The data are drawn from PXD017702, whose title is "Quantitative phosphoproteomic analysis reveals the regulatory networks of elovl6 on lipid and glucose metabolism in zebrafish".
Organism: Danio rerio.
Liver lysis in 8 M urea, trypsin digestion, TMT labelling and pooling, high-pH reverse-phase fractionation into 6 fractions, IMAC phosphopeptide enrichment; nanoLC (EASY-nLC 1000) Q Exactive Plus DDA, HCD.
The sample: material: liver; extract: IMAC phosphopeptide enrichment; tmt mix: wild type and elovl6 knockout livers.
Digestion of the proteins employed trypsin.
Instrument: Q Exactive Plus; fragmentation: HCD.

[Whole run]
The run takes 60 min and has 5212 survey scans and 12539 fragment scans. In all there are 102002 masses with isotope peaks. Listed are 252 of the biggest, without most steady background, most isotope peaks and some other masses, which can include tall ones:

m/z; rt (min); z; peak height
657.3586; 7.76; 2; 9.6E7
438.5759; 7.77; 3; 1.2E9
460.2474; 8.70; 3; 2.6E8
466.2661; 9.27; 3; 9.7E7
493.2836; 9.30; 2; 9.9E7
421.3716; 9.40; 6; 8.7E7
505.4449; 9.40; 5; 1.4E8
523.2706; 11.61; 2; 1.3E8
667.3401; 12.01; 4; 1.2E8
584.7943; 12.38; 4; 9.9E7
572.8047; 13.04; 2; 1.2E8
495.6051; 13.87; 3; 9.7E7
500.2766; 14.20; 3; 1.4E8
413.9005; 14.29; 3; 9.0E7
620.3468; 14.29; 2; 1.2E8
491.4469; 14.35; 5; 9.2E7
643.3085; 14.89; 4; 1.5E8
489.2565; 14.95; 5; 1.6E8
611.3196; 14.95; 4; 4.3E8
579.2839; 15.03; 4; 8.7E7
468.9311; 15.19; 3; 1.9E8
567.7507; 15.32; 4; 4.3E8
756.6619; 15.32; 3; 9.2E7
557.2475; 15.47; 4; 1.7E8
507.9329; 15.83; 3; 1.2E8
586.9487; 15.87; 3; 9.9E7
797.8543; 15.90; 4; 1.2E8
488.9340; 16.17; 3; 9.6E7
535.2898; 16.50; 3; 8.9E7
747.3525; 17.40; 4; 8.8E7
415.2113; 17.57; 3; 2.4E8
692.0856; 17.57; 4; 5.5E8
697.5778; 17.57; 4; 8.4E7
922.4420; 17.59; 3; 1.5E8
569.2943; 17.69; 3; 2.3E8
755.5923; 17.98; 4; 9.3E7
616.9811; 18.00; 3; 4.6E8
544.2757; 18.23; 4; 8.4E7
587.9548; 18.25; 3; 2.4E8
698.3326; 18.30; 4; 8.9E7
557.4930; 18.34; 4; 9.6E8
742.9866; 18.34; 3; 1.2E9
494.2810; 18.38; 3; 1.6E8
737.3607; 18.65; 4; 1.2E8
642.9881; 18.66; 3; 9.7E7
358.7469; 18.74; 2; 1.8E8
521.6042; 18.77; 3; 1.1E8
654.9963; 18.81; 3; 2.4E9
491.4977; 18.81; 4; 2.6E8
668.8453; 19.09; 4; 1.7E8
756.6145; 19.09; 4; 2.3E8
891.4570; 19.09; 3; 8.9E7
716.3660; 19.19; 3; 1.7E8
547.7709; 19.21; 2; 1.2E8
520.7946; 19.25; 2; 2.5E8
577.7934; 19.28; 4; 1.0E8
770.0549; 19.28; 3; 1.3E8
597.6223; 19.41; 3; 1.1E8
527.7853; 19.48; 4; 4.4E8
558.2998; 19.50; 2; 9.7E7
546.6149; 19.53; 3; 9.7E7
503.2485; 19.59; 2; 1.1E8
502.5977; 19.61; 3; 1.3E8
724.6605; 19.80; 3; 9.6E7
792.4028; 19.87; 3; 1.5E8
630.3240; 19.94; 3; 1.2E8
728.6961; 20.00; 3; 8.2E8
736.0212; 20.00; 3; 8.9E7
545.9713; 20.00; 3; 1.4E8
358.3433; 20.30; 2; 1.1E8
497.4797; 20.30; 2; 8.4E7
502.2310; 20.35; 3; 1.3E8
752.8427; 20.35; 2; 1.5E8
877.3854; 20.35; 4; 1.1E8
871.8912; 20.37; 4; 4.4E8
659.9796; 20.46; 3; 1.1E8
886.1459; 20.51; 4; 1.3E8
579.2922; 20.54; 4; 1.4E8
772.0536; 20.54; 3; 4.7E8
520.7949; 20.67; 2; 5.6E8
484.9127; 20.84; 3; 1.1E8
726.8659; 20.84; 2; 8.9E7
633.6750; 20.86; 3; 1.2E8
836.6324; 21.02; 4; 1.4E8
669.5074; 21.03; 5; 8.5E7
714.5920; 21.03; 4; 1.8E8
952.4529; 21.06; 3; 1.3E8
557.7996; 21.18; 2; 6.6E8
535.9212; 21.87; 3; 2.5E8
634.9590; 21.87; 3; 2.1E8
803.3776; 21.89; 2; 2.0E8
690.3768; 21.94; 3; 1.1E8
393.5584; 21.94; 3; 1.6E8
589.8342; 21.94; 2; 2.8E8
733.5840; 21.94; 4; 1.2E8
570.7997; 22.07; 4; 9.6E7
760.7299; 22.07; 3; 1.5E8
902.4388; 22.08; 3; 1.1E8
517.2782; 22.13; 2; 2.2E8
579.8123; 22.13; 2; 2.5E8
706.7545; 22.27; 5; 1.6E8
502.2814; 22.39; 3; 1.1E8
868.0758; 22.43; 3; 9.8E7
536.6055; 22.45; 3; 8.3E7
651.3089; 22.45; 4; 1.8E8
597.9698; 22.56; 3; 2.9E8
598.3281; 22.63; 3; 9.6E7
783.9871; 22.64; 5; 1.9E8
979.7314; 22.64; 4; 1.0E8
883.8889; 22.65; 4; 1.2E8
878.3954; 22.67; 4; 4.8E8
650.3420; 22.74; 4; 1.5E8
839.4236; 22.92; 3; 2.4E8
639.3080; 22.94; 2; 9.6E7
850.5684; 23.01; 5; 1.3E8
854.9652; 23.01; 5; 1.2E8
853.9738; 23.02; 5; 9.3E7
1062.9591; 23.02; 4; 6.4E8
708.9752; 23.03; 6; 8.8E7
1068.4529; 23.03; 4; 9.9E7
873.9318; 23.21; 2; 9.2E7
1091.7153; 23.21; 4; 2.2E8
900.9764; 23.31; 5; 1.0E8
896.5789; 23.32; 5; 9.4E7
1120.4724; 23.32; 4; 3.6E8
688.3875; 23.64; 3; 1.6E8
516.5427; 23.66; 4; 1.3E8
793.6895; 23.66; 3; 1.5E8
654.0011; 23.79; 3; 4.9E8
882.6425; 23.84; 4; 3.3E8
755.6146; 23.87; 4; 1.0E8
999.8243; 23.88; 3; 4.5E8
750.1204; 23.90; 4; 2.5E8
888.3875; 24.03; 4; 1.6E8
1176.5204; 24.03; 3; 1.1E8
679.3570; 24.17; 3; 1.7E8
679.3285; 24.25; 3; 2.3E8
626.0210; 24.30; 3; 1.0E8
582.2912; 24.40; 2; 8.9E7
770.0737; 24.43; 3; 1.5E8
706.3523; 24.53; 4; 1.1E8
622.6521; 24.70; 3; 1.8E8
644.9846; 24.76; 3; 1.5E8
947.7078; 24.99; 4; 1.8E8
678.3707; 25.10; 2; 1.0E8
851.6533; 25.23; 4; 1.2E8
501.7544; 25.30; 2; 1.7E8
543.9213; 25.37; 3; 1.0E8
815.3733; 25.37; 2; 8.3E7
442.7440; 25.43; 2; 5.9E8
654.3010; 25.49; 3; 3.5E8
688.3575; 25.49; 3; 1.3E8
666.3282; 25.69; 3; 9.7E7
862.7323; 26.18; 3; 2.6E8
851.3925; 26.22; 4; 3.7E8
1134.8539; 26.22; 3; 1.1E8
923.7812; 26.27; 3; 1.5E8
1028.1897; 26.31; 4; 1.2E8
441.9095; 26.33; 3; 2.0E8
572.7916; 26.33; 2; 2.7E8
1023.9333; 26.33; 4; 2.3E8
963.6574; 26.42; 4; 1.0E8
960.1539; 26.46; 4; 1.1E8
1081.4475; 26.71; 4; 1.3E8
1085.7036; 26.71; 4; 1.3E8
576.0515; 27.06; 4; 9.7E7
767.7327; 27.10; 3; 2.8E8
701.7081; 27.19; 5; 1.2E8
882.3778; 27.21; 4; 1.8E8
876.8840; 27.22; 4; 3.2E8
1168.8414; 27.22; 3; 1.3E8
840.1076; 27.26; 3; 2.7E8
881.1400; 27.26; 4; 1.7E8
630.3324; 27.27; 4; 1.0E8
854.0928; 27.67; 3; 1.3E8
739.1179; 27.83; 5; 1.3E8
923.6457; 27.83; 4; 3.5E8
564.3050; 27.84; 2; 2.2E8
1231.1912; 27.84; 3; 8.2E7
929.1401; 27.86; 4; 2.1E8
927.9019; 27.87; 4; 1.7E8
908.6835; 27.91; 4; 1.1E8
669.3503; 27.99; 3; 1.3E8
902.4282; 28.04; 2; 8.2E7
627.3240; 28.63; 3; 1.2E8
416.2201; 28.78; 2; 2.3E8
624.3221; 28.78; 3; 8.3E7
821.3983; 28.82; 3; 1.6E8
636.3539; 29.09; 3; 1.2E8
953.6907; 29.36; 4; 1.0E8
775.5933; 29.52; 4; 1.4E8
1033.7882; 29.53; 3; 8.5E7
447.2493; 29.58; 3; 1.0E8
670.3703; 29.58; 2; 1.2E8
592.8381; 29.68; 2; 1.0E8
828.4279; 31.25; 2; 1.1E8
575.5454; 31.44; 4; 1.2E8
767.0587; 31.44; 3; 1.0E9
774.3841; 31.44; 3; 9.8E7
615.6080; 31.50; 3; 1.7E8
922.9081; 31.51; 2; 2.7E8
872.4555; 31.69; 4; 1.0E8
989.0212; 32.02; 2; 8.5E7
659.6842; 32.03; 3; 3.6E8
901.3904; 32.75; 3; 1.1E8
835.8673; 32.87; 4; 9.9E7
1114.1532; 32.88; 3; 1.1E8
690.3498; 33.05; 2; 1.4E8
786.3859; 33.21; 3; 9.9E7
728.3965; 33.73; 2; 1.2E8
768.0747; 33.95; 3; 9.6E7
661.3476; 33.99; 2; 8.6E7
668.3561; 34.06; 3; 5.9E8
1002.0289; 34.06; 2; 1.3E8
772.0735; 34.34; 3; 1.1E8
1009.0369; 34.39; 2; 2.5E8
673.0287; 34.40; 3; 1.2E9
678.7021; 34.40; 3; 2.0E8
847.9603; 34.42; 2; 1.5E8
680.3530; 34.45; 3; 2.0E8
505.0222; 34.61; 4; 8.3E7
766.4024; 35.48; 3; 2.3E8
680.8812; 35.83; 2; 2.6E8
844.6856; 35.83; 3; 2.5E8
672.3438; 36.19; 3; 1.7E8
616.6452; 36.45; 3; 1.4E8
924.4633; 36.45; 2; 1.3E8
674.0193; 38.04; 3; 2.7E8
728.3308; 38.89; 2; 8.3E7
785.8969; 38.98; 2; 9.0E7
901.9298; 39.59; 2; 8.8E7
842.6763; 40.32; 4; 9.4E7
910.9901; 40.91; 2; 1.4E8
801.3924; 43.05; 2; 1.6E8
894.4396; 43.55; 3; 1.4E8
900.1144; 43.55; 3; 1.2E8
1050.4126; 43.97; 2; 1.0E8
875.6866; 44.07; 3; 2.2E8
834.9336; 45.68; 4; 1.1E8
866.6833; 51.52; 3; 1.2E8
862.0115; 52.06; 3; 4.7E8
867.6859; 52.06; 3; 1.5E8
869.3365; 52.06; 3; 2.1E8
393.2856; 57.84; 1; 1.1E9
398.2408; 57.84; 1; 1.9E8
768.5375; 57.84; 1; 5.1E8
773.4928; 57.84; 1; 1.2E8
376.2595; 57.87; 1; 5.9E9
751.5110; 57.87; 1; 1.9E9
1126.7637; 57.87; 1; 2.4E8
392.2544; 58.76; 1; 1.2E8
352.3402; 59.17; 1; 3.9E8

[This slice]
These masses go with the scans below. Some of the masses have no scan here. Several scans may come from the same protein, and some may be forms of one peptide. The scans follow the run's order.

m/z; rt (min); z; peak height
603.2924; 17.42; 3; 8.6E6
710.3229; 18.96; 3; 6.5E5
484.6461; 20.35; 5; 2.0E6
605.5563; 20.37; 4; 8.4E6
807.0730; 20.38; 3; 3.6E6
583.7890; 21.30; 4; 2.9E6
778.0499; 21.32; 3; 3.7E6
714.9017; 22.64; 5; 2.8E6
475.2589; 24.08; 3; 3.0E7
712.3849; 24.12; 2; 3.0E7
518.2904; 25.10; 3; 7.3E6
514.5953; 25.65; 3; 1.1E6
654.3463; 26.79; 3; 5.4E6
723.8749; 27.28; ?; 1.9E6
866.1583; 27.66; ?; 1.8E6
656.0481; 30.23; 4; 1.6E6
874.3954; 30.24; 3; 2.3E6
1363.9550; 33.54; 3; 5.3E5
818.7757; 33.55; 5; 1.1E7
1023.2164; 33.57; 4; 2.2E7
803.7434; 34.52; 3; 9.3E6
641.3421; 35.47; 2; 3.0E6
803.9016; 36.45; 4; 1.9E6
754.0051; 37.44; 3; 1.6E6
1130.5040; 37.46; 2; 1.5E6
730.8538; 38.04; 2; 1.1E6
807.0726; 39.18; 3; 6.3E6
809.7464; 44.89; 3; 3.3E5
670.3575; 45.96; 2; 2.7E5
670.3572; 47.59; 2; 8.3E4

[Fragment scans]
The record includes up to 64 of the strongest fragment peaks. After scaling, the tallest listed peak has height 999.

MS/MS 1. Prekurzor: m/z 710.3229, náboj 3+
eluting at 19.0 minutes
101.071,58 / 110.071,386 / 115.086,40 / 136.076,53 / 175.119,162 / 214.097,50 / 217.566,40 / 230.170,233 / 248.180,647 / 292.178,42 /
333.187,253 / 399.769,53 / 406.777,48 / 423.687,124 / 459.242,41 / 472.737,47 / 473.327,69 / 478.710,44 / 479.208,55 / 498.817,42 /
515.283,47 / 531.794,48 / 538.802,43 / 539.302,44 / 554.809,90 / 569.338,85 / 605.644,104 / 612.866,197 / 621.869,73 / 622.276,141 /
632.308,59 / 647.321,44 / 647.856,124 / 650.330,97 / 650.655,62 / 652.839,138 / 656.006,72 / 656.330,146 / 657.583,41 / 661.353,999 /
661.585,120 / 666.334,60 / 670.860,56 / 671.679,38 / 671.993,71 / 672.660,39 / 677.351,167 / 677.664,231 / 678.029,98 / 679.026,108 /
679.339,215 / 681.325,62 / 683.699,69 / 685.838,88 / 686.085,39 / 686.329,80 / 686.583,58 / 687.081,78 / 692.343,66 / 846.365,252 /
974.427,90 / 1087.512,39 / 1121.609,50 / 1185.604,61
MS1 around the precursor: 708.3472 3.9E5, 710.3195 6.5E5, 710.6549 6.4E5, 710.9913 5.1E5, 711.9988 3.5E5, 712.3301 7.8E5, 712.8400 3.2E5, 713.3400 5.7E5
Possible sequences:
  (+229.16)-M(+15.99)S(+79.97)PSSNILQHSSSDTGR 50%
  (+229.16)-M(+15.99)SPSS(+79.97)NILQHSSSDTGR 30%
  (+229.16)-M(+15.99)SPS(+79.97)SNILQHSSSDTGR 10%
Annotated peaks for the first candidate:
m/z 175.119: y1
m/z 333.187: y3
m/z 622.276: y6
m/z 846.365: y8
m/z 423.687: y8++
m/z 974.427: y9
m/z 1087.512: y10
m/z 478.710: y9-H2O++
m/z 479.208: y9-NH3++
m/z 1185.604: b9-H3PO4
m/z 677.664: p-H3PO4+++
m/z 101.071: imm(Q)
m/z 110.071: imm(H)
m/z 230.170: cleaved tag

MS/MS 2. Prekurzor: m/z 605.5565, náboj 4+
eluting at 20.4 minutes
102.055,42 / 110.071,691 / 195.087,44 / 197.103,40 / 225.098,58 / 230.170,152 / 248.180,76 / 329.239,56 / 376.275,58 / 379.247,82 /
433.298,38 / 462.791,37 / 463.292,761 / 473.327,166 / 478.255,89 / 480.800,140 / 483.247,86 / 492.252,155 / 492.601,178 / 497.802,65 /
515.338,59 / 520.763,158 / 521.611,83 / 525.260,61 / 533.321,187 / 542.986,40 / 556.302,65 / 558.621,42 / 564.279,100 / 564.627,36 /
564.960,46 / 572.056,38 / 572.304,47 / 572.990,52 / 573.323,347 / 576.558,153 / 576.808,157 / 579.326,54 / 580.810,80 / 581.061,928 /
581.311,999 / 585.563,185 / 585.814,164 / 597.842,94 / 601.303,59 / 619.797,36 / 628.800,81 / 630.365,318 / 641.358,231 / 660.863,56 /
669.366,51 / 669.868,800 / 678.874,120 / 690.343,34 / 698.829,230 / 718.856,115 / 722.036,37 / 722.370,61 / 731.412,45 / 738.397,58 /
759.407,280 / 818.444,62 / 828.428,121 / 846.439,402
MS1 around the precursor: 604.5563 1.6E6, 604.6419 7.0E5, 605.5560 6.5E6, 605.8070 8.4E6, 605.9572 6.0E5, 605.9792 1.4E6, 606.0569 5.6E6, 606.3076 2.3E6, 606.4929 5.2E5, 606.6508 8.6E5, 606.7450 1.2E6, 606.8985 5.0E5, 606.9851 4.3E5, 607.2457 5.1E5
Possible sequences:
  (+229.16)-VSVDESHGSEAS(+79.97)PAGARPK(+229.16) 99%
Annotated peaks:
m/z 376.275: y1
m/z 473.327: y2
m/z 379.247: y5++
m/z 463.292: y7++
m/z 690.343: y11++
m/z 718.856: y12++
m/z 525.260: y13+++
m/z 329.239: b1
m/z 515.338: b3
m/z 630.365: b4
m/z 759.407: b5
m/z 846.439: b6
m/z 492.252: b7++
m/z 520.763: b8++
m/z 564.279: b9++
m/z 628.800: b10++
m/z 497.802: y8-H3PO4++
m/z 533.321: y9-H3PO4++
m/z 597.842: y10-H3PO4++
m/z 641.358: y11-H3PO4++
m/z 669.868: y12-H3PO4++
m/z 738.397: y13-H3PO4++
m/z 828.428: b6-H2O
m/z 483.247: b7-H2O++
m/z 619.797: b10-H2O++
m/z 698.829: b12-H3PO4++
m/z 731.412: a5
m/z 818.444: a6
m/z 581.061: p-H3PO4++++
m/z 601.303: p-NH3++++
m/z 195.087: int. HG
m/z 197.103: int. SH-CO
m/z 225.098: int. SH
m/z 102.055: imm(E)
m/z 110.071: imm(H)
m/z 230.170: cleaved tag
m/z 581.311: p-H3PO4++++ 13C

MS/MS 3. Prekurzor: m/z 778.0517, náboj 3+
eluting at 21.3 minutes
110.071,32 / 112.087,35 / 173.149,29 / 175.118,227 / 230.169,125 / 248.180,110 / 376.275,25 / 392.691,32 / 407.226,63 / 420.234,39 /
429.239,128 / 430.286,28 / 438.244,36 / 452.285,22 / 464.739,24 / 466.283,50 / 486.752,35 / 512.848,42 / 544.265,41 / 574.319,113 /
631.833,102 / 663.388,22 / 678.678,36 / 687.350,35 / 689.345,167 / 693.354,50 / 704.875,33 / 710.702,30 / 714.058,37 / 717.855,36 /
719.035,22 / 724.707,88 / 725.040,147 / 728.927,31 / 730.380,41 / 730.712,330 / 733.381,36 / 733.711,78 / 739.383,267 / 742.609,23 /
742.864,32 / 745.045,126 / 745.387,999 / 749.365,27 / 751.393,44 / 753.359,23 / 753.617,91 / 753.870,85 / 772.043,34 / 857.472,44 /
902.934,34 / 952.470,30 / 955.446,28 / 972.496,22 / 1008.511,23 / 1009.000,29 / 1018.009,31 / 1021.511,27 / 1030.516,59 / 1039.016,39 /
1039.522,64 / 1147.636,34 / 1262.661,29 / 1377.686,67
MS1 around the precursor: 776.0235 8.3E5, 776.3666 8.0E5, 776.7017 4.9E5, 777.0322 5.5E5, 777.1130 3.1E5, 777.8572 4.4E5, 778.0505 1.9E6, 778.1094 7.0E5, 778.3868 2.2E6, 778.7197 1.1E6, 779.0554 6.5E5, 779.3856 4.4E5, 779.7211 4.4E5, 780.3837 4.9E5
Possible sequences:
  (+229.16)-TK(+229.16)NETDDDGWTT(+79.97)VRR 60%
  (+229.16)-TK(+229.16)NETDDDGWT(+79.97)TVRR 35%
Annotated peaks for the first candidate:
m/z 175.118: y1
m/z 430.286: y3
m/z 955.446: y7
m/z 466.283: b4++
m/z 1147.636: b6
m/z 574.319: b6++
m/z 1262.661: b7
m/z 631.833: b7++
m/z 1377.686: b8
m/z 689.345: b8++
m/z 717.855: b9++
m/z 857.472: y7-H3PO4
m/z 429.239: y7-H3PO4++
m/z 972.496: y8-H3PO4
m/z 486.752: y8-H3PO4++
m/z 544.265: y9-H3PO4++
m/z 902.934: b12-H3PO4++
m/z 952.470: b13-H3PO4++
m/z 1030.516: b14-H3PO4++
m/z 745.387: p-H3PO4+++
m/z 772.043: p-H2O+++
m/z 112.087: imm(R-NH3)
m/z 230.169: cleaved tag

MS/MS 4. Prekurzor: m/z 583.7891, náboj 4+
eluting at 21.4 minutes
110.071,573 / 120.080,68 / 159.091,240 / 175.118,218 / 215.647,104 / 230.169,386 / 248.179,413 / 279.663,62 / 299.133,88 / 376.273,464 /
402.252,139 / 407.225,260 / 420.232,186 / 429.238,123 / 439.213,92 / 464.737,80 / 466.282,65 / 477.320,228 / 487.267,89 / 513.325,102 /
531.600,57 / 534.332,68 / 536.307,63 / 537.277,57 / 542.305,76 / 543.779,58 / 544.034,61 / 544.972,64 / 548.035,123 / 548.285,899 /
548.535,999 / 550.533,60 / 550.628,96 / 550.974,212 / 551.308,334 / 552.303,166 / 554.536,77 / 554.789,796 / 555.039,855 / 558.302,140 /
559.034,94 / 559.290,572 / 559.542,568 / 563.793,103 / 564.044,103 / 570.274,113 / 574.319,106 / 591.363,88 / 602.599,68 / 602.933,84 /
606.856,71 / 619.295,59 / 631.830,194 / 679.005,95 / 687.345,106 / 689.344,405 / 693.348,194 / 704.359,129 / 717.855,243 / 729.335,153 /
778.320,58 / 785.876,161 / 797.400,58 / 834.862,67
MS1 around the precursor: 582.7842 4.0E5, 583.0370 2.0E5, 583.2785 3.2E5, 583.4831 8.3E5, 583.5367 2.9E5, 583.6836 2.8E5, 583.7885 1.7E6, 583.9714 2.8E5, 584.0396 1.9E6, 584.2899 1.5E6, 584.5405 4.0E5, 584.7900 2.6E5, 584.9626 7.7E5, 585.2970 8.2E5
Possible sequences:
  (+229.16)-TK(+229.16)NETDDDGWTT(+79.97)VRR 80%
  (+229.16)-TK(+229.16)NETDDDGWT(+79.97)TVRR 15%
Annotated peaks for the first candidate:
m/z 175.118: y1
m/z 215.647: y3++
m/z 466.282: b4++
m/z 574.319: b6++
m/z 631.830: b7++
m/z 689.344: b8++
m/z 717.855: b9++
m/z 513.325: y4-H3PO4
m/z 429.238: y7-H3PO4++
m/z 559.290: p-H3PO4++++
m/z 159.091: imm(W)
m/z 230.169: cleaved tag
m/z 559.542: p-H3PO4++++ 13C

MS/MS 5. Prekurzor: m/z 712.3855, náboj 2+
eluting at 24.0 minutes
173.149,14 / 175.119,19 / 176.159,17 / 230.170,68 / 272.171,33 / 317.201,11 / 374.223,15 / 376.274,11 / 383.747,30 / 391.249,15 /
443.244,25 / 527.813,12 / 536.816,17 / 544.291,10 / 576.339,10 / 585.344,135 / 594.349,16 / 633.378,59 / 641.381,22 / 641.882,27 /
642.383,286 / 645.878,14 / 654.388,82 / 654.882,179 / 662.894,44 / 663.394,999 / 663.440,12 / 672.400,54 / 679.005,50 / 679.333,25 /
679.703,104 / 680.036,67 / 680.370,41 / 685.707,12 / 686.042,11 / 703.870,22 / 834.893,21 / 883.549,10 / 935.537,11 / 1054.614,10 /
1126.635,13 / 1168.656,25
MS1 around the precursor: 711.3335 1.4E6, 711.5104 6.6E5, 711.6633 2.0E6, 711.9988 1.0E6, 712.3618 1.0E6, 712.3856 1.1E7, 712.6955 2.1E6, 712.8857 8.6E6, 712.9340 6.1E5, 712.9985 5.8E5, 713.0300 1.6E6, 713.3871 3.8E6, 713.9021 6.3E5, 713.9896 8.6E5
Possible sequences:
  (+229.16)-SGS(+79.97)TAGLLRPR 95%
Annotated peaks:
m/z 175.119: y1
m/z 272.171: y2
m/z 883.549: y8
m/z 317.201: b1
m/z 374.223: b2
m/z 443.244: b3-H3PO4
m/z 544.291: b4-H3PO4
m/z 1054.614: b9-H3PO4
m/z 527.813: b9-H3PO4++
m/z 576.339: b10-H3PO4++
m/z 663.394: p-H3PO4++
m/z 703.870: p-NH3++
m/z 230.170: cleaved tag

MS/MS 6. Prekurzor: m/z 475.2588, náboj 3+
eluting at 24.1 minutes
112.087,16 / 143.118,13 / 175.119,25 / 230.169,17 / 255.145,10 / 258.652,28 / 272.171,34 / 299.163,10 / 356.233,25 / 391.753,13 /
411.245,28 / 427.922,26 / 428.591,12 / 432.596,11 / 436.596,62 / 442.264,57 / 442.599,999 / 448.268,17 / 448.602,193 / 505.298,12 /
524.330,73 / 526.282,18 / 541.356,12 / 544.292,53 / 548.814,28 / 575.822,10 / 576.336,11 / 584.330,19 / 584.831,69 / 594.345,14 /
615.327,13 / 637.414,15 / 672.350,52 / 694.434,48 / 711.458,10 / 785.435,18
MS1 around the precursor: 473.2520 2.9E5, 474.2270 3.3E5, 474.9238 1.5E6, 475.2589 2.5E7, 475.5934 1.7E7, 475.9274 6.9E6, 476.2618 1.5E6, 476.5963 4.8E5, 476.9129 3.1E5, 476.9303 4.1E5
Possible sequences:
  (+229.16)-SGS(+79.97)TAGLLRPR 50%
  (+229.16)-SGST(+79.97)AGLLRPR 35%
  (+229.16)-S(+79.97)GSTAGLLRPR 15%
Annotated peaks for the first candidate:
m/z 175.119: y1
m/z 272.171: y2
m/z 541.356: y4
m/z 711.458: y6
m/z 356.233: y6++
m/z 391.753: y7++
m/z 255.145: y2-NH3
m/z 411.245: y3-NH3
m/z 524.330: y4-NH3
m/z 637.414: y5-NH3
m/z 694.434: y6-NH3
m/z 505.298: y10-H3PO4++
m/z 544.292: b4-H3PO4
m/z 615.327: b5-H3PO4
m/z 672.350: b6-H3PO4
m/z 785.435: b7-H3PO4
m/z 576.336: b10-H3PO4++
m/z 442.599: p-H3PO4+++
m/z 112.087: imm(R-NH3)
m/z 230.169: cleaved tag

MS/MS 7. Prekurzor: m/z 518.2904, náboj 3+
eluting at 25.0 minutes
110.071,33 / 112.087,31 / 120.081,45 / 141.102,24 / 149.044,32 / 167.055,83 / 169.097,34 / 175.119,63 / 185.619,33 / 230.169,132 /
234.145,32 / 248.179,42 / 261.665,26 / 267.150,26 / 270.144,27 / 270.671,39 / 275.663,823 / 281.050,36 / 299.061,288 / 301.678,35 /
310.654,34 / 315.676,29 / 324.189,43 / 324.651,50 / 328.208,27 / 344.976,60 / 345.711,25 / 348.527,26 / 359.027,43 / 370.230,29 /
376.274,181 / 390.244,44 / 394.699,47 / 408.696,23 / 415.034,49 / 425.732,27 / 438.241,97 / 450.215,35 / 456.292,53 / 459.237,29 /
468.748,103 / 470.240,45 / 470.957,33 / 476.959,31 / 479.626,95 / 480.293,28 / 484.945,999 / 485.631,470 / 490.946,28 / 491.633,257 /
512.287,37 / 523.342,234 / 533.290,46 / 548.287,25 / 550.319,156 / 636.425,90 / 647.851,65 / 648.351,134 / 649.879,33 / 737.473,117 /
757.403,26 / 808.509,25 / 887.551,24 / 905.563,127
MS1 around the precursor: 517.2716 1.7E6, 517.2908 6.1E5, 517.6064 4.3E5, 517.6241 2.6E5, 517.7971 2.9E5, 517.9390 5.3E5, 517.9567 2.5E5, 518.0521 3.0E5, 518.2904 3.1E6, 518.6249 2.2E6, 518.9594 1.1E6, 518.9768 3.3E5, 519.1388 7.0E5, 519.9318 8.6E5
Possible sequences: no peptide assigned

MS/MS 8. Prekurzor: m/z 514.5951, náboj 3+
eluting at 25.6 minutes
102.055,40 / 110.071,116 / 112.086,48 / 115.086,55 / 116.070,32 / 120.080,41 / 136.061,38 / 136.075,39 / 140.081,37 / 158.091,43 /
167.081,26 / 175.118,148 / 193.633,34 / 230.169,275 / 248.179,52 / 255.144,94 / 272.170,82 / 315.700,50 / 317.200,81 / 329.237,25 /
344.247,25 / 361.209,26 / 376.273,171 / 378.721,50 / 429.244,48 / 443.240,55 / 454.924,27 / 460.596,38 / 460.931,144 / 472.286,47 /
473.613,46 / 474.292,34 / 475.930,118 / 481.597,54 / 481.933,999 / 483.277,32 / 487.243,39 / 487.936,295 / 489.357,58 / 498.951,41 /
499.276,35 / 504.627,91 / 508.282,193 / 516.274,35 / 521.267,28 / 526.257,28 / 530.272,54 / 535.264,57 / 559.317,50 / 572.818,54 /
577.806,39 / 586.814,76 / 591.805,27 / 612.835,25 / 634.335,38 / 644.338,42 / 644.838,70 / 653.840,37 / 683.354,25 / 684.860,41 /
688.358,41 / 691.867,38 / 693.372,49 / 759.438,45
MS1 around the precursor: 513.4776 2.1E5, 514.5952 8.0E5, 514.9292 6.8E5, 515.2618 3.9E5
Possible sequences:
  (+229.16)-MLRGS(+79.97)ESSIPR 99%
Annotated peaks:
m/z 175.118: y1
m/z 272.170: y2
m/z 472.286: y4
m/z 559.317: y5
m/z 688.358: y6
m/z 361.209: b1
m/z 474.292: b2
m/z 315.700: b3++
m/z 158.091: y1-NH3
m/z 255.144: y2-NH3
m/z 378.721: b5-H3PO4++
m/z 443.240: b6-H3PO4++
m/z 530.272: b8-H3PO4++
m/z 586.814: b9-H3PO4++
m/z 481.933: p-H3PO4+++
m/z 102.055: imm(E)
m/z 112.086: imm(R-NH3)
m/z 230.169: cleaved tag

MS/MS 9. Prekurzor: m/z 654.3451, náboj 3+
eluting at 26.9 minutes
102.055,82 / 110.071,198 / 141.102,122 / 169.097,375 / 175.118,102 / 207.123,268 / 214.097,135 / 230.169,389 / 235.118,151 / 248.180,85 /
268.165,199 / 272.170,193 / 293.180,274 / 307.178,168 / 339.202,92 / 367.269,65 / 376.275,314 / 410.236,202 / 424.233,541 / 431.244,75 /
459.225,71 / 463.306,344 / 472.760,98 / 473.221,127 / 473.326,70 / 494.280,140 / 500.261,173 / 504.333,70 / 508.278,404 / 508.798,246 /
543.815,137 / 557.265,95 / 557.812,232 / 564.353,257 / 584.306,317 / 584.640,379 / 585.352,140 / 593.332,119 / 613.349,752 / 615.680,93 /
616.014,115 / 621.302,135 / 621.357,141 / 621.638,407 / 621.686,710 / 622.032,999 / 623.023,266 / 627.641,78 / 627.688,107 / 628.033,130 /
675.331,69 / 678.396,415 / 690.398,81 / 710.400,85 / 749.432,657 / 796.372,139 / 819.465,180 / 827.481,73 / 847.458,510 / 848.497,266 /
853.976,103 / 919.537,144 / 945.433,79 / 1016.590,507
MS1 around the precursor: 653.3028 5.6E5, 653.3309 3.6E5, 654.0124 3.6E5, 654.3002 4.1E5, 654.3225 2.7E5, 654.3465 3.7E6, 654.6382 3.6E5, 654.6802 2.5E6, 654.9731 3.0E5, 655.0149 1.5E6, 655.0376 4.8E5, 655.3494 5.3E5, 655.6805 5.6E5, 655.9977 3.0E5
Possible sequences:
  (+229.16)-SNS(+79.97)LPHPAVANTSK(+229.16) 90%
  (+229.16)-S(+79.97)NSLPHPAVANTSK(+229.16) 5%
Annotated peaks for the first candidate:
m/z 376.275: y1
m/z 463.306: y2
m/z 564.353: y3
m/z 678.396: y4
m/z 749.432: y5
m/z 848.497: y6
m/z 919.537: y7
m/z 1016.590: y8
m/z 508.798: y8++
m/z 431.244: b2
m/z 945.433: b6
m/z 473.221: b6++
m/z 557.265: b8++
m/z 500.261: b3-H3PO4
m/z 613.349: b4-H3PO4
m/z 710.400: b5-H3PO4
m/z 847.458: b6-H3PO4
m/z 424.233: b6-H3PO4++
m/z 472.760: b7-H3PO4++
m/z 508.278: b8-H3PO4++
m/z 557.812: b9-H3PO4++
m/z 593.332: b10-H3PO4++
m/z 621.686: p-H3PO4+++
m/z 141.102: int. PA-CO
m/z 169.097: int. PA
m/z 207.123: int. PH-CO
m/z 235.118: int. PH
m/z 268.165: int. PAV
m/z 339.202: int. PAVA
m/z 110.071: imm(H)
m/z 230.169: cleaved tag

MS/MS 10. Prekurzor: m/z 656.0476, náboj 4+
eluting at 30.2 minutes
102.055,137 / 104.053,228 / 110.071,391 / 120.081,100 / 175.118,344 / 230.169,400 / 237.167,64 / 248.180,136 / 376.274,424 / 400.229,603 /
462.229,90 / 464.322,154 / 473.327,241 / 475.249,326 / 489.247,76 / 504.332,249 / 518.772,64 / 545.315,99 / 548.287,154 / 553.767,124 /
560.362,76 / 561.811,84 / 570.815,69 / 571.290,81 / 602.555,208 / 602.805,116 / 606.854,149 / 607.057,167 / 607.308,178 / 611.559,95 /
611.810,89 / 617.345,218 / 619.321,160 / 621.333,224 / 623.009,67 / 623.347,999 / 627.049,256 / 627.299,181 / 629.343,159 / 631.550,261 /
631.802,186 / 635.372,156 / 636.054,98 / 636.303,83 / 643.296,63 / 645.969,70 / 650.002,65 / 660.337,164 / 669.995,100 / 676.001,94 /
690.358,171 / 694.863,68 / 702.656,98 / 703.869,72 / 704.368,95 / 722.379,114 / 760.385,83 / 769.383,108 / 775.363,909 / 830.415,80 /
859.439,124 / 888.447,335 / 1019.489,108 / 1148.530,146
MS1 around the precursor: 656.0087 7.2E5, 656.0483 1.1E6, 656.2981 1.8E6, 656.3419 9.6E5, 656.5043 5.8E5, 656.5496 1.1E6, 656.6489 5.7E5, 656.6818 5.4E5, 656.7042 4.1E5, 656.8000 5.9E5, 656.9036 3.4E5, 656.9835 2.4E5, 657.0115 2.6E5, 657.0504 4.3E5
Possible sequences:
  (+229.16)-SIDDDIMEHK(+229.16)SGSS(+79.97)T(+79.97)PQR 25%
  (+229.16)-SIDDDIMEHK(+229.16)SGS(+79.97)ST(+79.97)PQR 25%
  (+229.16)-SIDDDIMEHK(+229.16)S(+79.97)GSST(+79.97)PQR 20%
  (+229.16)-SIDDDIMEHK(+229.16)SGS(+79.97)S(+79.97)TPQR 10%
Annotated peaks for the first candidate:
m/z 175.118: y1
m/z 400.229: y3
m/z 545.315: b3
m/z 660.337: b4
m/z 775.363: b5
m/z 888.447: b6
m/z 1019.489: b7
m/z 1148.530: b8
m/z 643.296: b9++
m/z 548.287: b10+++
m/z 631.550: p-H3PO4++++
m/z 102.055: imm(E)
m/z 104.053: imm(M)
m/z 110.071: imm(H)
m/z 230.169: cleaved tag
m/z 631.802: p-H3PO4++++ 13C

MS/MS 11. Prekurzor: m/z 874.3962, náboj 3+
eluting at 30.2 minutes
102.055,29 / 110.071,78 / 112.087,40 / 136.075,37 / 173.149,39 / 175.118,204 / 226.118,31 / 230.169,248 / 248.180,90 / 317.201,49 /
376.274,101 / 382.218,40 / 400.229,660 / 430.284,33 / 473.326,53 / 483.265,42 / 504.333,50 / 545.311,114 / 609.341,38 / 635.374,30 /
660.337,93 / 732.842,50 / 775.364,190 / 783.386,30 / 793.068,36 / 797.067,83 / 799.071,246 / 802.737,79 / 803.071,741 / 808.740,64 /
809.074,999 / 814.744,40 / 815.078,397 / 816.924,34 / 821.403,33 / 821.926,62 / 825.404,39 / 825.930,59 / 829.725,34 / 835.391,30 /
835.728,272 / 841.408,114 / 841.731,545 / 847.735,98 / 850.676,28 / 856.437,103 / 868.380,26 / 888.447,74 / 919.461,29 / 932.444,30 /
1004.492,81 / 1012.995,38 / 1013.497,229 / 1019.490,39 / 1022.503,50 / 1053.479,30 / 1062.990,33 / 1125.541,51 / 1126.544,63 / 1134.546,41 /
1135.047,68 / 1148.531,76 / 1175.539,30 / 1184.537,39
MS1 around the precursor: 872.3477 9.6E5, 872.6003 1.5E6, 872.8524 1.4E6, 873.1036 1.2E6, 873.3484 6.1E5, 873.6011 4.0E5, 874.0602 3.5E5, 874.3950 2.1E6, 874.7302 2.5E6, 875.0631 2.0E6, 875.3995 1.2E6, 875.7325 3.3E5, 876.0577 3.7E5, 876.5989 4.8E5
Possible sequences:
  (+229.16)-SIDDDIMEHK(+229.16)S(+79.97)GSST(+79.97)PQR 70%
  (+229.16)-SIDDDIMEHK(+229.16)SGSS(+79.97)T(+79.97)PQR 15%
  (+229.16)-SIDDDIMEHK(+229.16)SGS(+79.97)ST(+79.97)PQR 10%
Annotated peaks for the first candidate:
m/z 175.118: y1
m/z 400.229: y3
m/z 317.201: b1
m/z 430.284: b2
m/z 545.311: b3
m/z 660.337: b4
m/z 775.364: b5
m/z 888.447: b6
m/z 1019.490: b7
m/z 1148.531: b8
m/z 821.926: b10++
m/z 382.218: y3-H2O
m/z 483.265: y4-H3PO4
m/z 856.437: b11-H3PO4++
m/z 841.731: p-H3PO4+++
m/z 868.380: p-H2O+++
m/z 102.055: imm(E)
m/z 110.071: imm(H)
m/z 112.087: imm(R-NH3)
m/z 230.169: cleaved tag

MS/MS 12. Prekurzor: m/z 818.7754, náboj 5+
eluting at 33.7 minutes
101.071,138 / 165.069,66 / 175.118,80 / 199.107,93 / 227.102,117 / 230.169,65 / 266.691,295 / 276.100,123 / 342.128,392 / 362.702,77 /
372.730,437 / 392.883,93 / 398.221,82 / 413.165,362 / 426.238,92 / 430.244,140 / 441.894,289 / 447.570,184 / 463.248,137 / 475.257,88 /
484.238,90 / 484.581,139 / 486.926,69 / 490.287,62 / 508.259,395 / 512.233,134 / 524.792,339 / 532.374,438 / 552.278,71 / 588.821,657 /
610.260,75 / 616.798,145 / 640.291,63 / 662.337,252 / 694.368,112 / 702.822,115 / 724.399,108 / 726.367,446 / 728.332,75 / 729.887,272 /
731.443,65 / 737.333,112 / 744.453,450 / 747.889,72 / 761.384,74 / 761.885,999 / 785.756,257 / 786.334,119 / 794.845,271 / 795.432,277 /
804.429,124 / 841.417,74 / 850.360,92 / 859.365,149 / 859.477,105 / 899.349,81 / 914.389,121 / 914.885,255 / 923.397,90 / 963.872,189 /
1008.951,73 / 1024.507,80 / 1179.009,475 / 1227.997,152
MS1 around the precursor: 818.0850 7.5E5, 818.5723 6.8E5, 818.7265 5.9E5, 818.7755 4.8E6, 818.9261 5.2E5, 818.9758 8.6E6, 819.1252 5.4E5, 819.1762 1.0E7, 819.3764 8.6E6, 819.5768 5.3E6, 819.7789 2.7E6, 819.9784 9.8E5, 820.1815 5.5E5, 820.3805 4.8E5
Possible sequences:
  (+229.16)-M(+15.99)LPHAPGVQM(+15.99)QAIPEDAVQEDS(+79.97)GDEEDDPDK(+229.16)R 99%
Annotated peaks:
m/z 175.118: y1
m/z 532.374: y2
m/z 266.691: y2++
m/z 744.453: y4
m/z 372.730: y4++
m/z 859.477: y5
m/z 430.244: y5++
m/z 552.278: y7++
m/z 616.798: y8++
m/z 702.822: y10++
m/z 1227.997: y19++
m/z 490.287: b2
m/z 724.399: b4
m/z 362.702: b4++
m/z 795.432: b5
m/z 398.221: b5++
m/z 475.257: b7++
m/z 524.792: b8++
m/z 588.821: b9++
m/z 662.337: b10++
m/z 726.367: b11++
m/z 761.885: b12++
m/z 1024.507: b17++
m/z 737.333: y11-H3PO4++
m/z 794.845: y12-H3PO4++
m/z 859.365: y13-H3PO4++
m/z 899.349: y13-H2O++
m/z 923.397: y14-H3PO4++
m/z 963.872: y14-NH3++
m/z 1179.009: y19-H3PO4++
m/z 199.107: int. PE-CO
m/z 227.102: int. PE
m/z 276.100: int. QM(+15.99)
m/z 342.128: int. PED
m/z 413.165: int. PEDA
m/z 512.233: int. PEDAV
m/z 640.291: int. PEDAVQ
m/z 101.071: imm(Q)
m/z 230.169: cleaved tag

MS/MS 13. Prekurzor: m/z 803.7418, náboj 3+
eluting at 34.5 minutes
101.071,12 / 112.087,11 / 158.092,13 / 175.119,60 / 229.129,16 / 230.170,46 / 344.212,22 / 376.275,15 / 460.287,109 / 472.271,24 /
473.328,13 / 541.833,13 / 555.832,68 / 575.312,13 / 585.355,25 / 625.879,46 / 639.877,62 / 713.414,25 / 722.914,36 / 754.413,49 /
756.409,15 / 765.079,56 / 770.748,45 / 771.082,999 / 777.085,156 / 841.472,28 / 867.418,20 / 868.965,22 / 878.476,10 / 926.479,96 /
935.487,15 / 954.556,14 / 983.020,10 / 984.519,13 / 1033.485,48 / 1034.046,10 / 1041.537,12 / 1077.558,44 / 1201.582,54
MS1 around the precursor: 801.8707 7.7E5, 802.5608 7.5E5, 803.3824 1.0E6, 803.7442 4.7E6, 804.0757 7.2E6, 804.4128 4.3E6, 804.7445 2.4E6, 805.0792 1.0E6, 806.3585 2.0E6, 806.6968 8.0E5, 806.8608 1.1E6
Possible sequences:
  (+229.16)-NQLQQIRPAPS(+79.97)YEDLTAR 99%
Annotated peaks:
m/z 175.119: y1
m/z 460.287: y4
m/z 575.312: y5
m/z 867.418: y7
m/z 344.212: b1
m/z 472.271: b2
m/z 585.355: b3
m/z 713.414: b4
m/z 841.472: b5
m/z 954.556: b6
m/z 555.832: b7++
m/z 639.877: b9++
m/z 158.092: y1-NH3
m/z 229.129: y2-NH3
m/z 1033.485: y9-H3PO4
m/z 1201.582: y11-H3PO4
m/z 984.519: y17-H3PO4++
m/z 722.914: b11-H3PO4++
m/z 868.965: b13-H3PO4++
m/z 926.479: b14-H3PO4++
m/z 983.020: b15-H3PO4++
m/z 771.082: p-H3PO4+++
m/z 101.071: imm(Q)
m/z 112.087: imm(R-NH3)
m/z 230.170: cleaved tag

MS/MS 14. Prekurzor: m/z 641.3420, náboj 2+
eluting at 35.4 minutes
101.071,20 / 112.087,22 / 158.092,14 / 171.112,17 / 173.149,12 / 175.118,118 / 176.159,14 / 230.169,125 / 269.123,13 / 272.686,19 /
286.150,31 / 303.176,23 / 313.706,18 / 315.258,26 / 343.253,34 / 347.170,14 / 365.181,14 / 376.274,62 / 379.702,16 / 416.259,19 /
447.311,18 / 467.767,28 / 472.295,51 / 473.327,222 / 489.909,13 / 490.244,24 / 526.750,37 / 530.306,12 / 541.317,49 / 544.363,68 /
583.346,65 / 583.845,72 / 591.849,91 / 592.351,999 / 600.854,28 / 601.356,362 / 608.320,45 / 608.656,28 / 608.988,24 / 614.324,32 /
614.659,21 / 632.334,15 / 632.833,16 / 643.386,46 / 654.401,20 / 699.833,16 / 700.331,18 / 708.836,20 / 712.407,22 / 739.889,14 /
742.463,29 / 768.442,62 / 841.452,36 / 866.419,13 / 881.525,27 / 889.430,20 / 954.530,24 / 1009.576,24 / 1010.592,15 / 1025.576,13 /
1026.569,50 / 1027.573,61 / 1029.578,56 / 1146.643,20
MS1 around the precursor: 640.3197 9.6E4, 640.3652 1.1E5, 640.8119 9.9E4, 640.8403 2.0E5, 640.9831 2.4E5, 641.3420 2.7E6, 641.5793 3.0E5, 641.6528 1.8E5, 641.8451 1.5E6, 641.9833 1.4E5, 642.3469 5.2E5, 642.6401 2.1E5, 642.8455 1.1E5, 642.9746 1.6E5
Possible sequences:
  (+229.16)-LES(+79.97)LNIQR 99%
Annotated peaks:
m/z 175.118: y1
m/z 303.176: y2
m/z 416.259: y3
m/z 530.306: y4
m/z 643.386: y5
m/z 343.253: b1
m/z 472.295: b2
m/z 866.419: b5
m/z 158.092: y1-NH3
m/z 286.150: y2-NH3
m/z 712.407: y6-H3PO4
m/z 841.452: y7-H3PO4
m/z 541.317: b3-H3PO4
m/z 654.401: b4-H3PO4
m/z 768.442: b5-H3PO4
m/z 881.525: b6-H3PO4
m/z 1009.576: b7-H3PO4
m/z 315.258: a1
m/z 592.351: p-H3PO4++
m/z 632.334: p-H2O++
m/z 632.833: p-NH3++
m/z 101.071: imm(Q)
m/z 112.087: imm(R-NH3)
m/z 230.169: cleaved tag

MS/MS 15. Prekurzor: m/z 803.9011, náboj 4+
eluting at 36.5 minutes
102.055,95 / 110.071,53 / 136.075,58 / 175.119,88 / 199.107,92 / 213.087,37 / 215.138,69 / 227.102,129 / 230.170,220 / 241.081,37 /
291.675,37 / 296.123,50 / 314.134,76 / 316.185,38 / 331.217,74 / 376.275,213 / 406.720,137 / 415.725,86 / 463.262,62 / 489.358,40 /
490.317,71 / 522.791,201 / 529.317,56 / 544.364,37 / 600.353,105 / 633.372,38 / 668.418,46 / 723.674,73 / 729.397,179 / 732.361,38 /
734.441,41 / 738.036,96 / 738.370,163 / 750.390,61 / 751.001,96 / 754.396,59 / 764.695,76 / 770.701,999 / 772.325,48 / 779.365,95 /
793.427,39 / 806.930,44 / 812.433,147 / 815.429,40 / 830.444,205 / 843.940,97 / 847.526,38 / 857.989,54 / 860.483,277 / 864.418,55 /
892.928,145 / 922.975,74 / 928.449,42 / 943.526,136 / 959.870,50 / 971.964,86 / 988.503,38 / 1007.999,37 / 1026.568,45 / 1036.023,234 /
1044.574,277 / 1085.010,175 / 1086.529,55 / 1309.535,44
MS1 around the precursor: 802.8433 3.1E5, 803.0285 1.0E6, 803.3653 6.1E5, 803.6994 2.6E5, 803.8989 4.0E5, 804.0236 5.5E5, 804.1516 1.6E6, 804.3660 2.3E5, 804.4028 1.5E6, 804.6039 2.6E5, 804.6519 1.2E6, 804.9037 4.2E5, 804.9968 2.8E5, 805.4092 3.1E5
Possible sequences:
  (+229.16)-TPTAETLTPESAGGITASRS(+79.97)DPC(+57.02)LNK(+229.16) 45%
  (+229.16)-TPTAETLTPESAGGITAS(+79.97)RSDPC(+57.02)LNK(+229.16) 35%
  (+229.16)-TPTAETLTPESAGGIT(+79.97)ASRSDPC(+57.02)LNK(+229.16) 15%
Annotated peaks for the first candidate:
m/z 376.275: y1
m/z 490.317: y2
m/z 860.483: y5
m/z 779.365: y11++
m/z 864.418: y13++
m/z 892.928: y14++
m/z 928.449: y15++
m/z 971.964: y16++
m/z 1085.010: y18++
m/z 723.674: y18+++
m/z 331.217: b1
m/z 529.317: b3
m/z 600.353: b4
m/z 729.397: b5
m/z 830.444: b6
m/z 943.526: b7
m/z 1044.574: b8
m/z 815.429: y13-H3PO4++
m/z 843.940: y14-H3PO4++
m/z 922.975: y16-H3PO4++
m/z 1036.023: y18-H3PO4++
m/z 812.433: b6-H2O
m/z 1026.568: b8-H2O
m/z 199.107: int. PT
m/z 213.087: int. DP
m/z 215.138: int. TL
m/z 227.102: int. PE
m/z 296.123: int. PES-H2O
m/z 314.134: int. PES
m/z 316.185: int. TLT
m/z 102.055: imm(E)
m/z 230.170: cleaved tag

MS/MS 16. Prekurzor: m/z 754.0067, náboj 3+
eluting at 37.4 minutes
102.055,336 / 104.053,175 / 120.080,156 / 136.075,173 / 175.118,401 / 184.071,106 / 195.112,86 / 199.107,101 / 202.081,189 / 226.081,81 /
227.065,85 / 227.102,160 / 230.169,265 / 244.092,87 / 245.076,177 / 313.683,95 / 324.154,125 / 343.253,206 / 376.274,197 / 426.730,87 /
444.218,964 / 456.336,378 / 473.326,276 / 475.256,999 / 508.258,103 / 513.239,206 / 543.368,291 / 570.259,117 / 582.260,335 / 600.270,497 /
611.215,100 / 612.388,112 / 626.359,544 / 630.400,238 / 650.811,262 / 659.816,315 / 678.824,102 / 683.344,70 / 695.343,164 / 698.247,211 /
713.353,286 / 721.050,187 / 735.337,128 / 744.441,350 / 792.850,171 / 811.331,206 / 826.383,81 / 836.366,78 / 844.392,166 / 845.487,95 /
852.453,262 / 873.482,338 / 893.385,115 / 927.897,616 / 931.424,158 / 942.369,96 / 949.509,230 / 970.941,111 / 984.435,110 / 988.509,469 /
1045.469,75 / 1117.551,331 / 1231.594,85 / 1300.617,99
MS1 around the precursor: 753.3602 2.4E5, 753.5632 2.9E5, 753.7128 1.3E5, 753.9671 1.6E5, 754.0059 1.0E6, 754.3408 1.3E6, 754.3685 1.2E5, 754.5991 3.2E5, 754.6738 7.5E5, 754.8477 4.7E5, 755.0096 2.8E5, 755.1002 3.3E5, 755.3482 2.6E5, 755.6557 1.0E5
Possible sequences:
  (+229.16)-LLSSNEDENSMLSS(+79.97)PGDR 99%
Annotated peaks:
m/z 175.118: y1
m/z 444.218: y4
m/z 611.215: y5
m/z 698.247: y6
m/z 811.331: y7
m/z 942.369: y8
m/z 343.253: b1
m/z 456.336: b2
m/z 543.368: b3
m/z 630.400: b4
m/z 744.441: b5
m/z 873.482: b6
m/z 988.509: b7
m/z 1117.551: b8
m/z 1231.594: b9
m/z 513.239: y5-H3PO4
m/z 600.270: y6-H3PO4
m/z 713.353: y7-H3PO4
m/z 844.392: y8-H3PO4
m/z 931.424: y9-H3PO4
m/z 1045.469: y10-H3PO4
m/z 612.388: b4-H2O
m/z 1300.617: b10-H2O
m/z 845.487: a6
m/z 184.071: int. SN-H2O
m/z 202.081: int. SN
m/z 226.081: int. NE-H2O
m/z 227.065: int. ED-H2O
m/z 244.092: int. NE
m/z 245.076: int. ED
m/z 102.055: imm(E)
m/z 104.053: imm(M)
m/z 230.169: cleaved tag

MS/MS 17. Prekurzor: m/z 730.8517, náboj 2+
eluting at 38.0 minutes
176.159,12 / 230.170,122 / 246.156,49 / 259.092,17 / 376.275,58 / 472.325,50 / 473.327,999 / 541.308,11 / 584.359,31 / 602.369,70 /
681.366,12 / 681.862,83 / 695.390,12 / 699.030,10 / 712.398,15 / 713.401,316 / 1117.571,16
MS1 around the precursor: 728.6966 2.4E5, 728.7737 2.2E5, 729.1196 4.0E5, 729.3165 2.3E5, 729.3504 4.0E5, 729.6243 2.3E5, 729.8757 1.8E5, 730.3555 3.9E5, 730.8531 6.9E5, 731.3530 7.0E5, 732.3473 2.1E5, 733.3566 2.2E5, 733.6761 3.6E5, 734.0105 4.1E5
Possible sequences:
  (+229.16)-IFNELSS(+79.97)DAR 30%
  (+229.16)-IFNELS(+79.97)SDAR 30%
Annotated peaks for the first candidate:
m/z 246.156: y2
m/z 1117.571: b8-H3PO4
m/z 681.862: p-H3PO4++
m/z 230.170: cleaved tag

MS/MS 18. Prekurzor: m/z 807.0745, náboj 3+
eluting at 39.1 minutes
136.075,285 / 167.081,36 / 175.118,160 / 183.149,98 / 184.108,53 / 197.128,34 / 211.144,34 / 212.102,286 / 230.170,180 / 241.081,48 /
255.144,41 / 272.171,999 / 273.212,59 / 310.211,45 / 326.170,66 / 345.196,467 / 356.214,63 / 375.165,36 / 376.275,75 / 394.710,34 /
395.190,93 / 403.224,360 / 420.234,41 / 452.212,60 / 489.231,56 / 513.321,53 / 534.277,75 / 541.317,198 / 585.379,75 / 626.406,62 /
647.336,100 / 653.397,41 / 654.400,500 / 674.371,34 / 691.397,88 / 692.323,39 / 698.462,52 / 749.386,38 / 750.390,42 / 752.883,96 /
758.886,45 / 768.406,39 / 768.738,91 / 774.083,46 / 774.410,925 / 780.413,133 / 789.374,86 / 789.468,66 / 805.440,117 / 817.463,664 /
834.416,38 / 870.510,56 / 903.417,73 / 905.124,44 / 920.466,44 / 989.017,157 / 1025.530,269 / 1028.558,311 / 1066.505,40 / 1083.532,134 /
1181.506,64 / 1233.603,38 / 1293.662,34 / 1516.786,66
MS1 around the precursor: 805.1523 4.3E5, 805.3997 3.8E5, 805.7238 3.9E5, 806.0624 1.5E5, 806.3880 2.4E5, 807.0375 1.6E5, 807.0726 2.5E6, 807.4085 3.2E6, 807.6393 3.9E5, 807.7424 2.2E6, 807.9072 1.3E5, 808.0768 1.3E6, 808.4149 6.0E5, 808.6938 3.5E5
Possible sequences:
  (+229.16)-DPVLYPNPIYDNPPRS(+79.97)PR 99%
Annotated peaks:
m/z 175.118: y1
m/z 272.171: y2
m/z 692.323: y5
m/z 789.374: y6
m/z 395.190: y6++
m/z 903.417: y7
m/z 452.212: y7++
m/z 1181.506: y9
m/z 345.196: b1
m/z 541.317: b3
m/z 654.400: b4
m/z 817.463: b5
m/z 1028.558: b7
m/z 1516.786: b11
m/z 255.144: y2-NH3
m/z 691.397: y6-H3PO4
m/z 805.440: y7-H3PO4
m/z 403.224: y7-H3PO4++
m/z 920.466: y8-H3PO4
m/z 1083.532: y9-H3PO4
m/z 1293.662: y11-H3PO4
m/z 647.336: y11-H3PO4++
m/z 752.883: y13-H3PO4++
m/z 834.416: y14-H3PO4++
m/z 989.017: y17-H3PO4++
m/z 1025.530: b16-H3PO4++
m/z 513.321: a3
m/z 626.406: a4
m/z 789.468: a5
m/z 774.410: p-H3PO4+++
m/z 183.149: int. PI-CO
m/z 184.108: int. PN-CO
m/z 197.128: int. PV
m/z 211.144: int. PI
m/z 212.102: int. PN
m/z 310.211: int. PVL
m/z 375.165: int. YPN
m/z 489.231: int. PIYD
m/z 136.075: imm(Y)
m/z 230.170: cleaved tag

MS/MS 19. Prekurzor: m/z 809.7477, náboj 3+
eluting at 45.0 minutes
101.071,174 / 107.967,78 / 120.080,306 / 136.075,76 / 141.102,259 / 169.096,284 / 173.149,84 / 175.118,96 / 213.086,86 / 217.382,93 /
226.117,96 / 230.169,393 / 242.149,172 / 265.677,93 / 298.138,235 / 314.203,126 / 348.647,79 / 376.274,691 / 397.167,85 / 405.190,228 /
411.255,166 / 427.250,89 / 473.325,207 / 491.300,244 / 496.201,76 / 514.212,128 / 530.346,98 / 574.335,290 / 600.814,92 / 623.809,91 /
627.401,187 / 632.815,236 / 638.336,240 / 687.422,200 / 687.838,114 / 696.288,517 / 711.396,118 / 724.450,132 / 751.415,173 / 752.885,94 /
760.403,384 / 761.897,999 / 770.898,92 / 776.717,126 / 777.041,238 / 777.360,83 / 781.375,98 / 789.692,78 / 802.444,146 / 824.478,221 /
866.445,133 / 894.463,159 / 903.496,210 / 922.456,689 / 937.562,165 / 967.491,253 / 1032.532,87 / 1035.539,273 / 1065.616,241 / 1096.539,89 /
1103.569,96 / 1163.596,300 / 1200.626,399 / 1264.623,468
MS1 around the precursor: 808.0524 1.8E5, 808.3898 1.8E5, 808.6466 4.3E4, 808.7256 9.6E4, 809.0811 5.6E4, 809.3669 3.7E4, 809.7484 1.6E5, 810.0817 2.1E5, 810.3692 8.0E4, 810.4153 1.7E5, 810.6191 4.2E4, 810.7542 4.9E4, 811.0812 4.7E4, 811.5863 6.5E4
Possible sequences:
  (+229.16)-S(+79.97)QGNLLLQPAETDIM(+15.99)DK(+229.16) 99%
Annotated peaks:
m/z 376.274: y1
m/z 491.300: y2
m/z 638.336: y3
m/z 751.415: y4
m/z 866.445: y5
m/z 967.491: y6
m/z 1096.539: y7
m/z 1264.623: y9
m/z 632.815: y9++
m/z 397.167: b1
m/z 696.288: b4
m/z 922.456: b6
m/z 1035.539: b7
m/z 1163.596: b8
m/z 574.335: y3-CH4SO
m/z 687.422: y4-CH4SO
m/z 802.444: y5-CH4SO
m/z 903.496: y6-CH4SO
m/z 1032.532: y7-CH4SO
m/z 1103.569: y8-CH4SO
m/z 1200.626: y9-CH4SO
m/z 600.814: y9-CH4SO++
m/z 623.809: y9-H2O++
m/z 687.838: y10-H2O++
m/z 427.250: b2-H3PO4
m/z 711.396: b5-H3PO4
m/z 824.478: b6-H3PO4
m/z 937.562: b7-H3PO4
m/z 1065.616: b8-H3PO4
m/z 894.463: a6
m/z 141.102: int. PA-CO
m/z 169.096: int. PA
m/z 226.117: int. QP
m/z 242.149: int. LQ
m/z 298.138: int. PAE
m/z 514.212: int. PAETD
m/z 101.071: imm(Q)
m/z 230.169: cleaved tag

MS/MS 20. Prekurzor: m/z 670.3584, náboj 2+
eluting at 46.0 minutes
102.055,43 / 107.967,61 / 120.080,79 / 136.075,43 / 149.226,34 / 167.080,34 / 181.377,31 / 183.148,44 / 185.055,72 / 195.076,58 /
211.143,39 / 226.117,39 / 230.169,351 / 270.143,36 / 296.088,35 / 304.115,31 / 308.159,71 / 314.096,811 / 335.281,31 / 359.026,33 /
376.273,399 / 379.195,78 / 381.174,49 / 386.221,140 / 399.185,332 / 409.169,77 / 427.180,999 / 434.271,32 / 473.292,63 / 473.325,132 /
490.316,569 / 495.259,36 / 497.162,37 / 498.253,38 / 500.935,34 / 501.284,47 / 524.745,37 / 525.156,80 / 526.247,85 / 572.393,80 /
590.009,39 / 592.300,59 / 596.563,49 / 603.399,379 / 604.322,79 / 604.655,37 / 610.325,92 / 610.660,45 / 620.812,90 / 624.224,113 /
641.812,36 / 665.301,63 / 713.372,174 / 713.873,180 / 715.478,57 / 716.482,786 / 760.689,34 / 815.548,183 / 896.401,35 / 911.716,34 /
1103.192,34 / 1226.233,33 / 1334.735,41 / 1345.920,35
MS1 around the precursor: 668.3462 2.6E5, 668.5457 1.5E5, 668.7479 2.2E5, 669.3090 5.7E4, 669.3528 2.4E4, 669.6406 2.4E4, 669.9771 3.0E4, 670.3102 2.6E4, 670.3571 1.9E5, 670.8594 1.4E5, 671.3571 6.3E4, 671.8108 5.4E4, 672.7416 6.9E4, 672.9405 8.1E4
Possible sequences:
  (+42.01)-SDS(+79.97)LVLLNK(+229.16) 95%
Annotated peaks:
m/z 376.273: y1
m/z 490.316: y2
m/z 603.399: y3
m/z 716.482: y4
m/z 815.548: y5
m/z 525.156: b4
m/z 624.224: b5
m/z 473.292: y2-NH3
m/z 314.096: b3-H3PO4
m/z 427.180: b4-H3PO4
m/z 526.247: b5-H3PO4
m/z 102.055: a1
m/z 497.162: a4
m/z 230.169: cleaved tag

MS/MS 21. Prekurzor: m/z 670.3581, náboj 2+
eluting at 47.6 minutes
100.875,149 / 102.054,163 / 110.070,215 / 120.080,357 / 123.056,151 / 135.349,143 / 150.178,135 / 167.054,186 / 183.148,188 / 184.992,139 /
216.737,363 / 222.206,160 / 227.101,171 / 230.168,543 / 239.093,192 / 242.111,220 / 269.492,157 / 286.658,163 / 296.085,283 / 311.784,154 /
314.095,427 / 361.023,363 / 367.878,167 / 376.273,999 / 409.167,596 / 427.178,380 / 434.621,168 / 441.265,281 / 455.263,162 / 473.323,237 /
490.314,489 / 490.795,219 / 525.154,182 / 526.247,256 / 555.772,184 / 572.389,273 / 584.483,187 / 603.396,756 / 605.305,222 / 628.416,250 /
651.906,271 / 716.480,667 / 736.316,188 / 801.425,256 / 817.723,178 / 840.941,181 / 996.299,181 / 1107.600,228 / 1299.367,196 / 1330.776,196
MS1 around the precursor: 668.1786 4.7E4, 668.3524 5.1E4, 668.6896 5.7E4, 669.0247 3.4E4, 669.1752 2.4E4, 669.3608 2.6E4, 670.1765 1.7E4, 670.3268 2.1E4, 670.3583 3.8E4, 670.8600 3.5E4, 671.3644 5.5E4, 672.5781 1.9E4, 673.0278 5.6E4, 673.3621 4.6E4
The same precursor as scan 20, but 2 min later. Shared peaks include scan 20's b4, y1, y2, y3 and y4.
Possible sequences:
  (+42.01)-SDS(+79.97)LVLLNK(+229.16) 95%
Annotated peaks:
m/z 376.273: y1
m/z 490.314: y2
m/z 603.396: y3
m/z 716.480: y4
m/z 525.154: b4
m/z 314.095: b3-H3PO4
m/z 427.178: b4-H3PO4
m/z 526.247: b5-H3PO4
m/z 102.054: a1
m/z 230.168: cleaved tag

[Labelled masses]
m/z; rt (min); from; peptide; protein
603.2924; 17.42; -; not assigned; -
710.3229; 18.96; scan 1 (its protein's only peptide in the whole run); (+229.16)-M(+15.99)S(+79.97)PSSNILQHSSSDTGR (site uncertain); nav2a (rests on one peptide)
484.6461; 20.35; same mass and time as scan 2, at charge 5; (+229.16)-VSVDESHGSEAS(+79.97)PAGARPK(+229.16); scfd1
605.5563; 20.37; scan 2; (+229.16)-VSVDESHGSEAS(+79.97)PAGARPK(+229.16); scfd1
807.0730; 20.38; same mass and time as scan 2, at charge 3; (+229.16)-VSVDESHGSEAS(+79.97)PAGARPK(+229.16); scfd1
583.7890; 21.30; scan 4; (+229.16)-TK(+229.16)NETDDDGWTT(+79.97)VRR (site uncertain); eif3a
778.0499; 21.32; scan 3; (+229.16)-TK(+229.16)NETDDDGWTT(+79.97)VRR (site uncertain); eif3a
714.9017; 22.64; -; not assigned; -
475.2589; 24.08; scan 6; (+229.16)-SGS(+79.97)TAGLLRPR (site uncertain); prkaa2
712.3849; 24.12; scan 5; (+229.16)-SGS(+79.97)TAGLLRPR; prkaa2
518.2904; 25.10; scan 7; not assigned; -
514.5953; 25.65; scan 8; (+229.16)-MLRGS(+79.97)ESSIPR; scfd1
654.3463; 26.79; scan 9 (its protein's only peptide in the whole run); (+229.16)-SNS(+79.97)LPHPAVANTSK(+229.16) (site uncertain); Zmp:0000000529 (E7F1C9) (rests on one peptide)
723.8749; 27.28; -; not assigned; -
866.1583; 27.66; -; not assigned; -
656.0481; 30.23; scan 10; (+229.16)-SIDDDIMEHK(+229.16)SGSS(+79.97)T(+79.97)PQR (only a guess); prkaa2, if the peptide is right
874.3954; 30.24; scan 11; (+229.16)-SIDDDIMEHK(+229.16)S(+79.97)GSST(+79.97)PQR (site uncertain); prkaa2
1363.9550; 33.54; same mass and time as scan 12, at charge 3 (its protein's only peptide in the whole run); (+229.16)-M(+15.99)LPHAPGVQM(+15.99)QAIPEDAVQEDS(+79.97)GDEEDDPDK(+229.16)R; hdac1 (rests on one peptide)
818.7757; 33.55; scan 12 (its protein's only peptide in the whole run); (+229.16)-M(+15.99)LPHAPGVQM(+15.99)QAIPEDAVQEDS(+79.97)GDEEDDPDK(+229.16)R; hdac1 (rests on one peptide)
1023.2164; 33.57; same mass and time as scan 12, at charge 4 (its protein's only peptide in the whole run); (+229.16)-M(+15.99)LPHAPGVQM(+15.99)QAIPEDAVQEDS(+79.97)GDEEDDPDK(+229.16)R; hdac1 (rests on one peptide)
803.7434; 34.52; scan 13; (+229.16)-NQLQQIRPAPS(+79.97)YEDLTAR; pard3ba
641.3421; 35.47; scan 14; (+229.16)-LES(+79.97)LNIQR; eif3a
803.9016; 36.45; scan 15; (+229.16)-TPTAETLTPESAGGITASRS(+79.97)DPC(+57.02)LNK(+229.16) (site uncertain); noxo1a
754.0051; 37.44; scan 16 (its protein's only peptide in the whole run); (+229.16)-LLSSNEDENSMLSS(+79.97)PGDR; med24 (rests on one peptide)
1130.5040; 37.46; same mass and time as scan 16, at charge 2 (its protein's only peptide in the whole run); (+229.16)-LLSSNEDENSMLSS(+79.97)PGDR; med24 (rests on one peptide)
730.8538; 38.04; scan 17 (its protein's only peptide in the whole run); (+229.16)-IFNELSS(+79.97)DAR (only a guess); crema, if the peptide is right (rests on one peptide)
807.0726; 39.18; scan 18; (+229.16)-DPVLYPNPIYDNPPRS(+79.97)PR; pard3ba
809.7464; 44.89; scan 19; (+229.16)-S(+79.97)QGNLLLQPAETDIM(+15.99)DK(+229.16); noxo1a
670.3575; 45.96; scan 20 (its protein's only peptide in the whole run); (+42.01)-SDS(+79.97)LVLLNK(+229.16); crym (rests on one peptide)
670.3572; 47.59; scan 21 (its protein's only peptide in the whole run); (+42.01)-SDS(+79.97)LVLLNK(+229.16); crym (rests on one peptide)

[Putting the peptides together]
- Scans 2 and 8: 2 peptides of Sec1 family domain-containing protein 1 (scfd1, A0A8M1PC92). These scans cover residues 282-300 and 563-573 of its 632 residues.
- Scans 3, 4 and 14: 2 peptides of Eukaryotic translation initiation factor 3 subunit A (eif3a, Q6PCR7). These scans cover residues 582-589 and 1253-1267 of its 1267 residues.
- Scans 5, 6 and 11: 2 peptides of 5'-AMP-activated protein kinase catalytic subunit alpha-2 (prkaa2, E7F9C4). These scans cover residues 470-498 of its 553 residues. Scan 10 may belong here too.
- Scans 13 and 18: 2 peptides of Par-3 family cell polarity regulator beta a isoform X3 (pard3ba, A0A8M6Z6K7). These scans cover residues 875-892 and 942-959 of its 1037 residues.
- Scans 15 and 19: 2 peptides of Zgc:152911 (noxo1a, Q08CM7). These scans cover residues 330-346 and 412-437 of its 469 residues.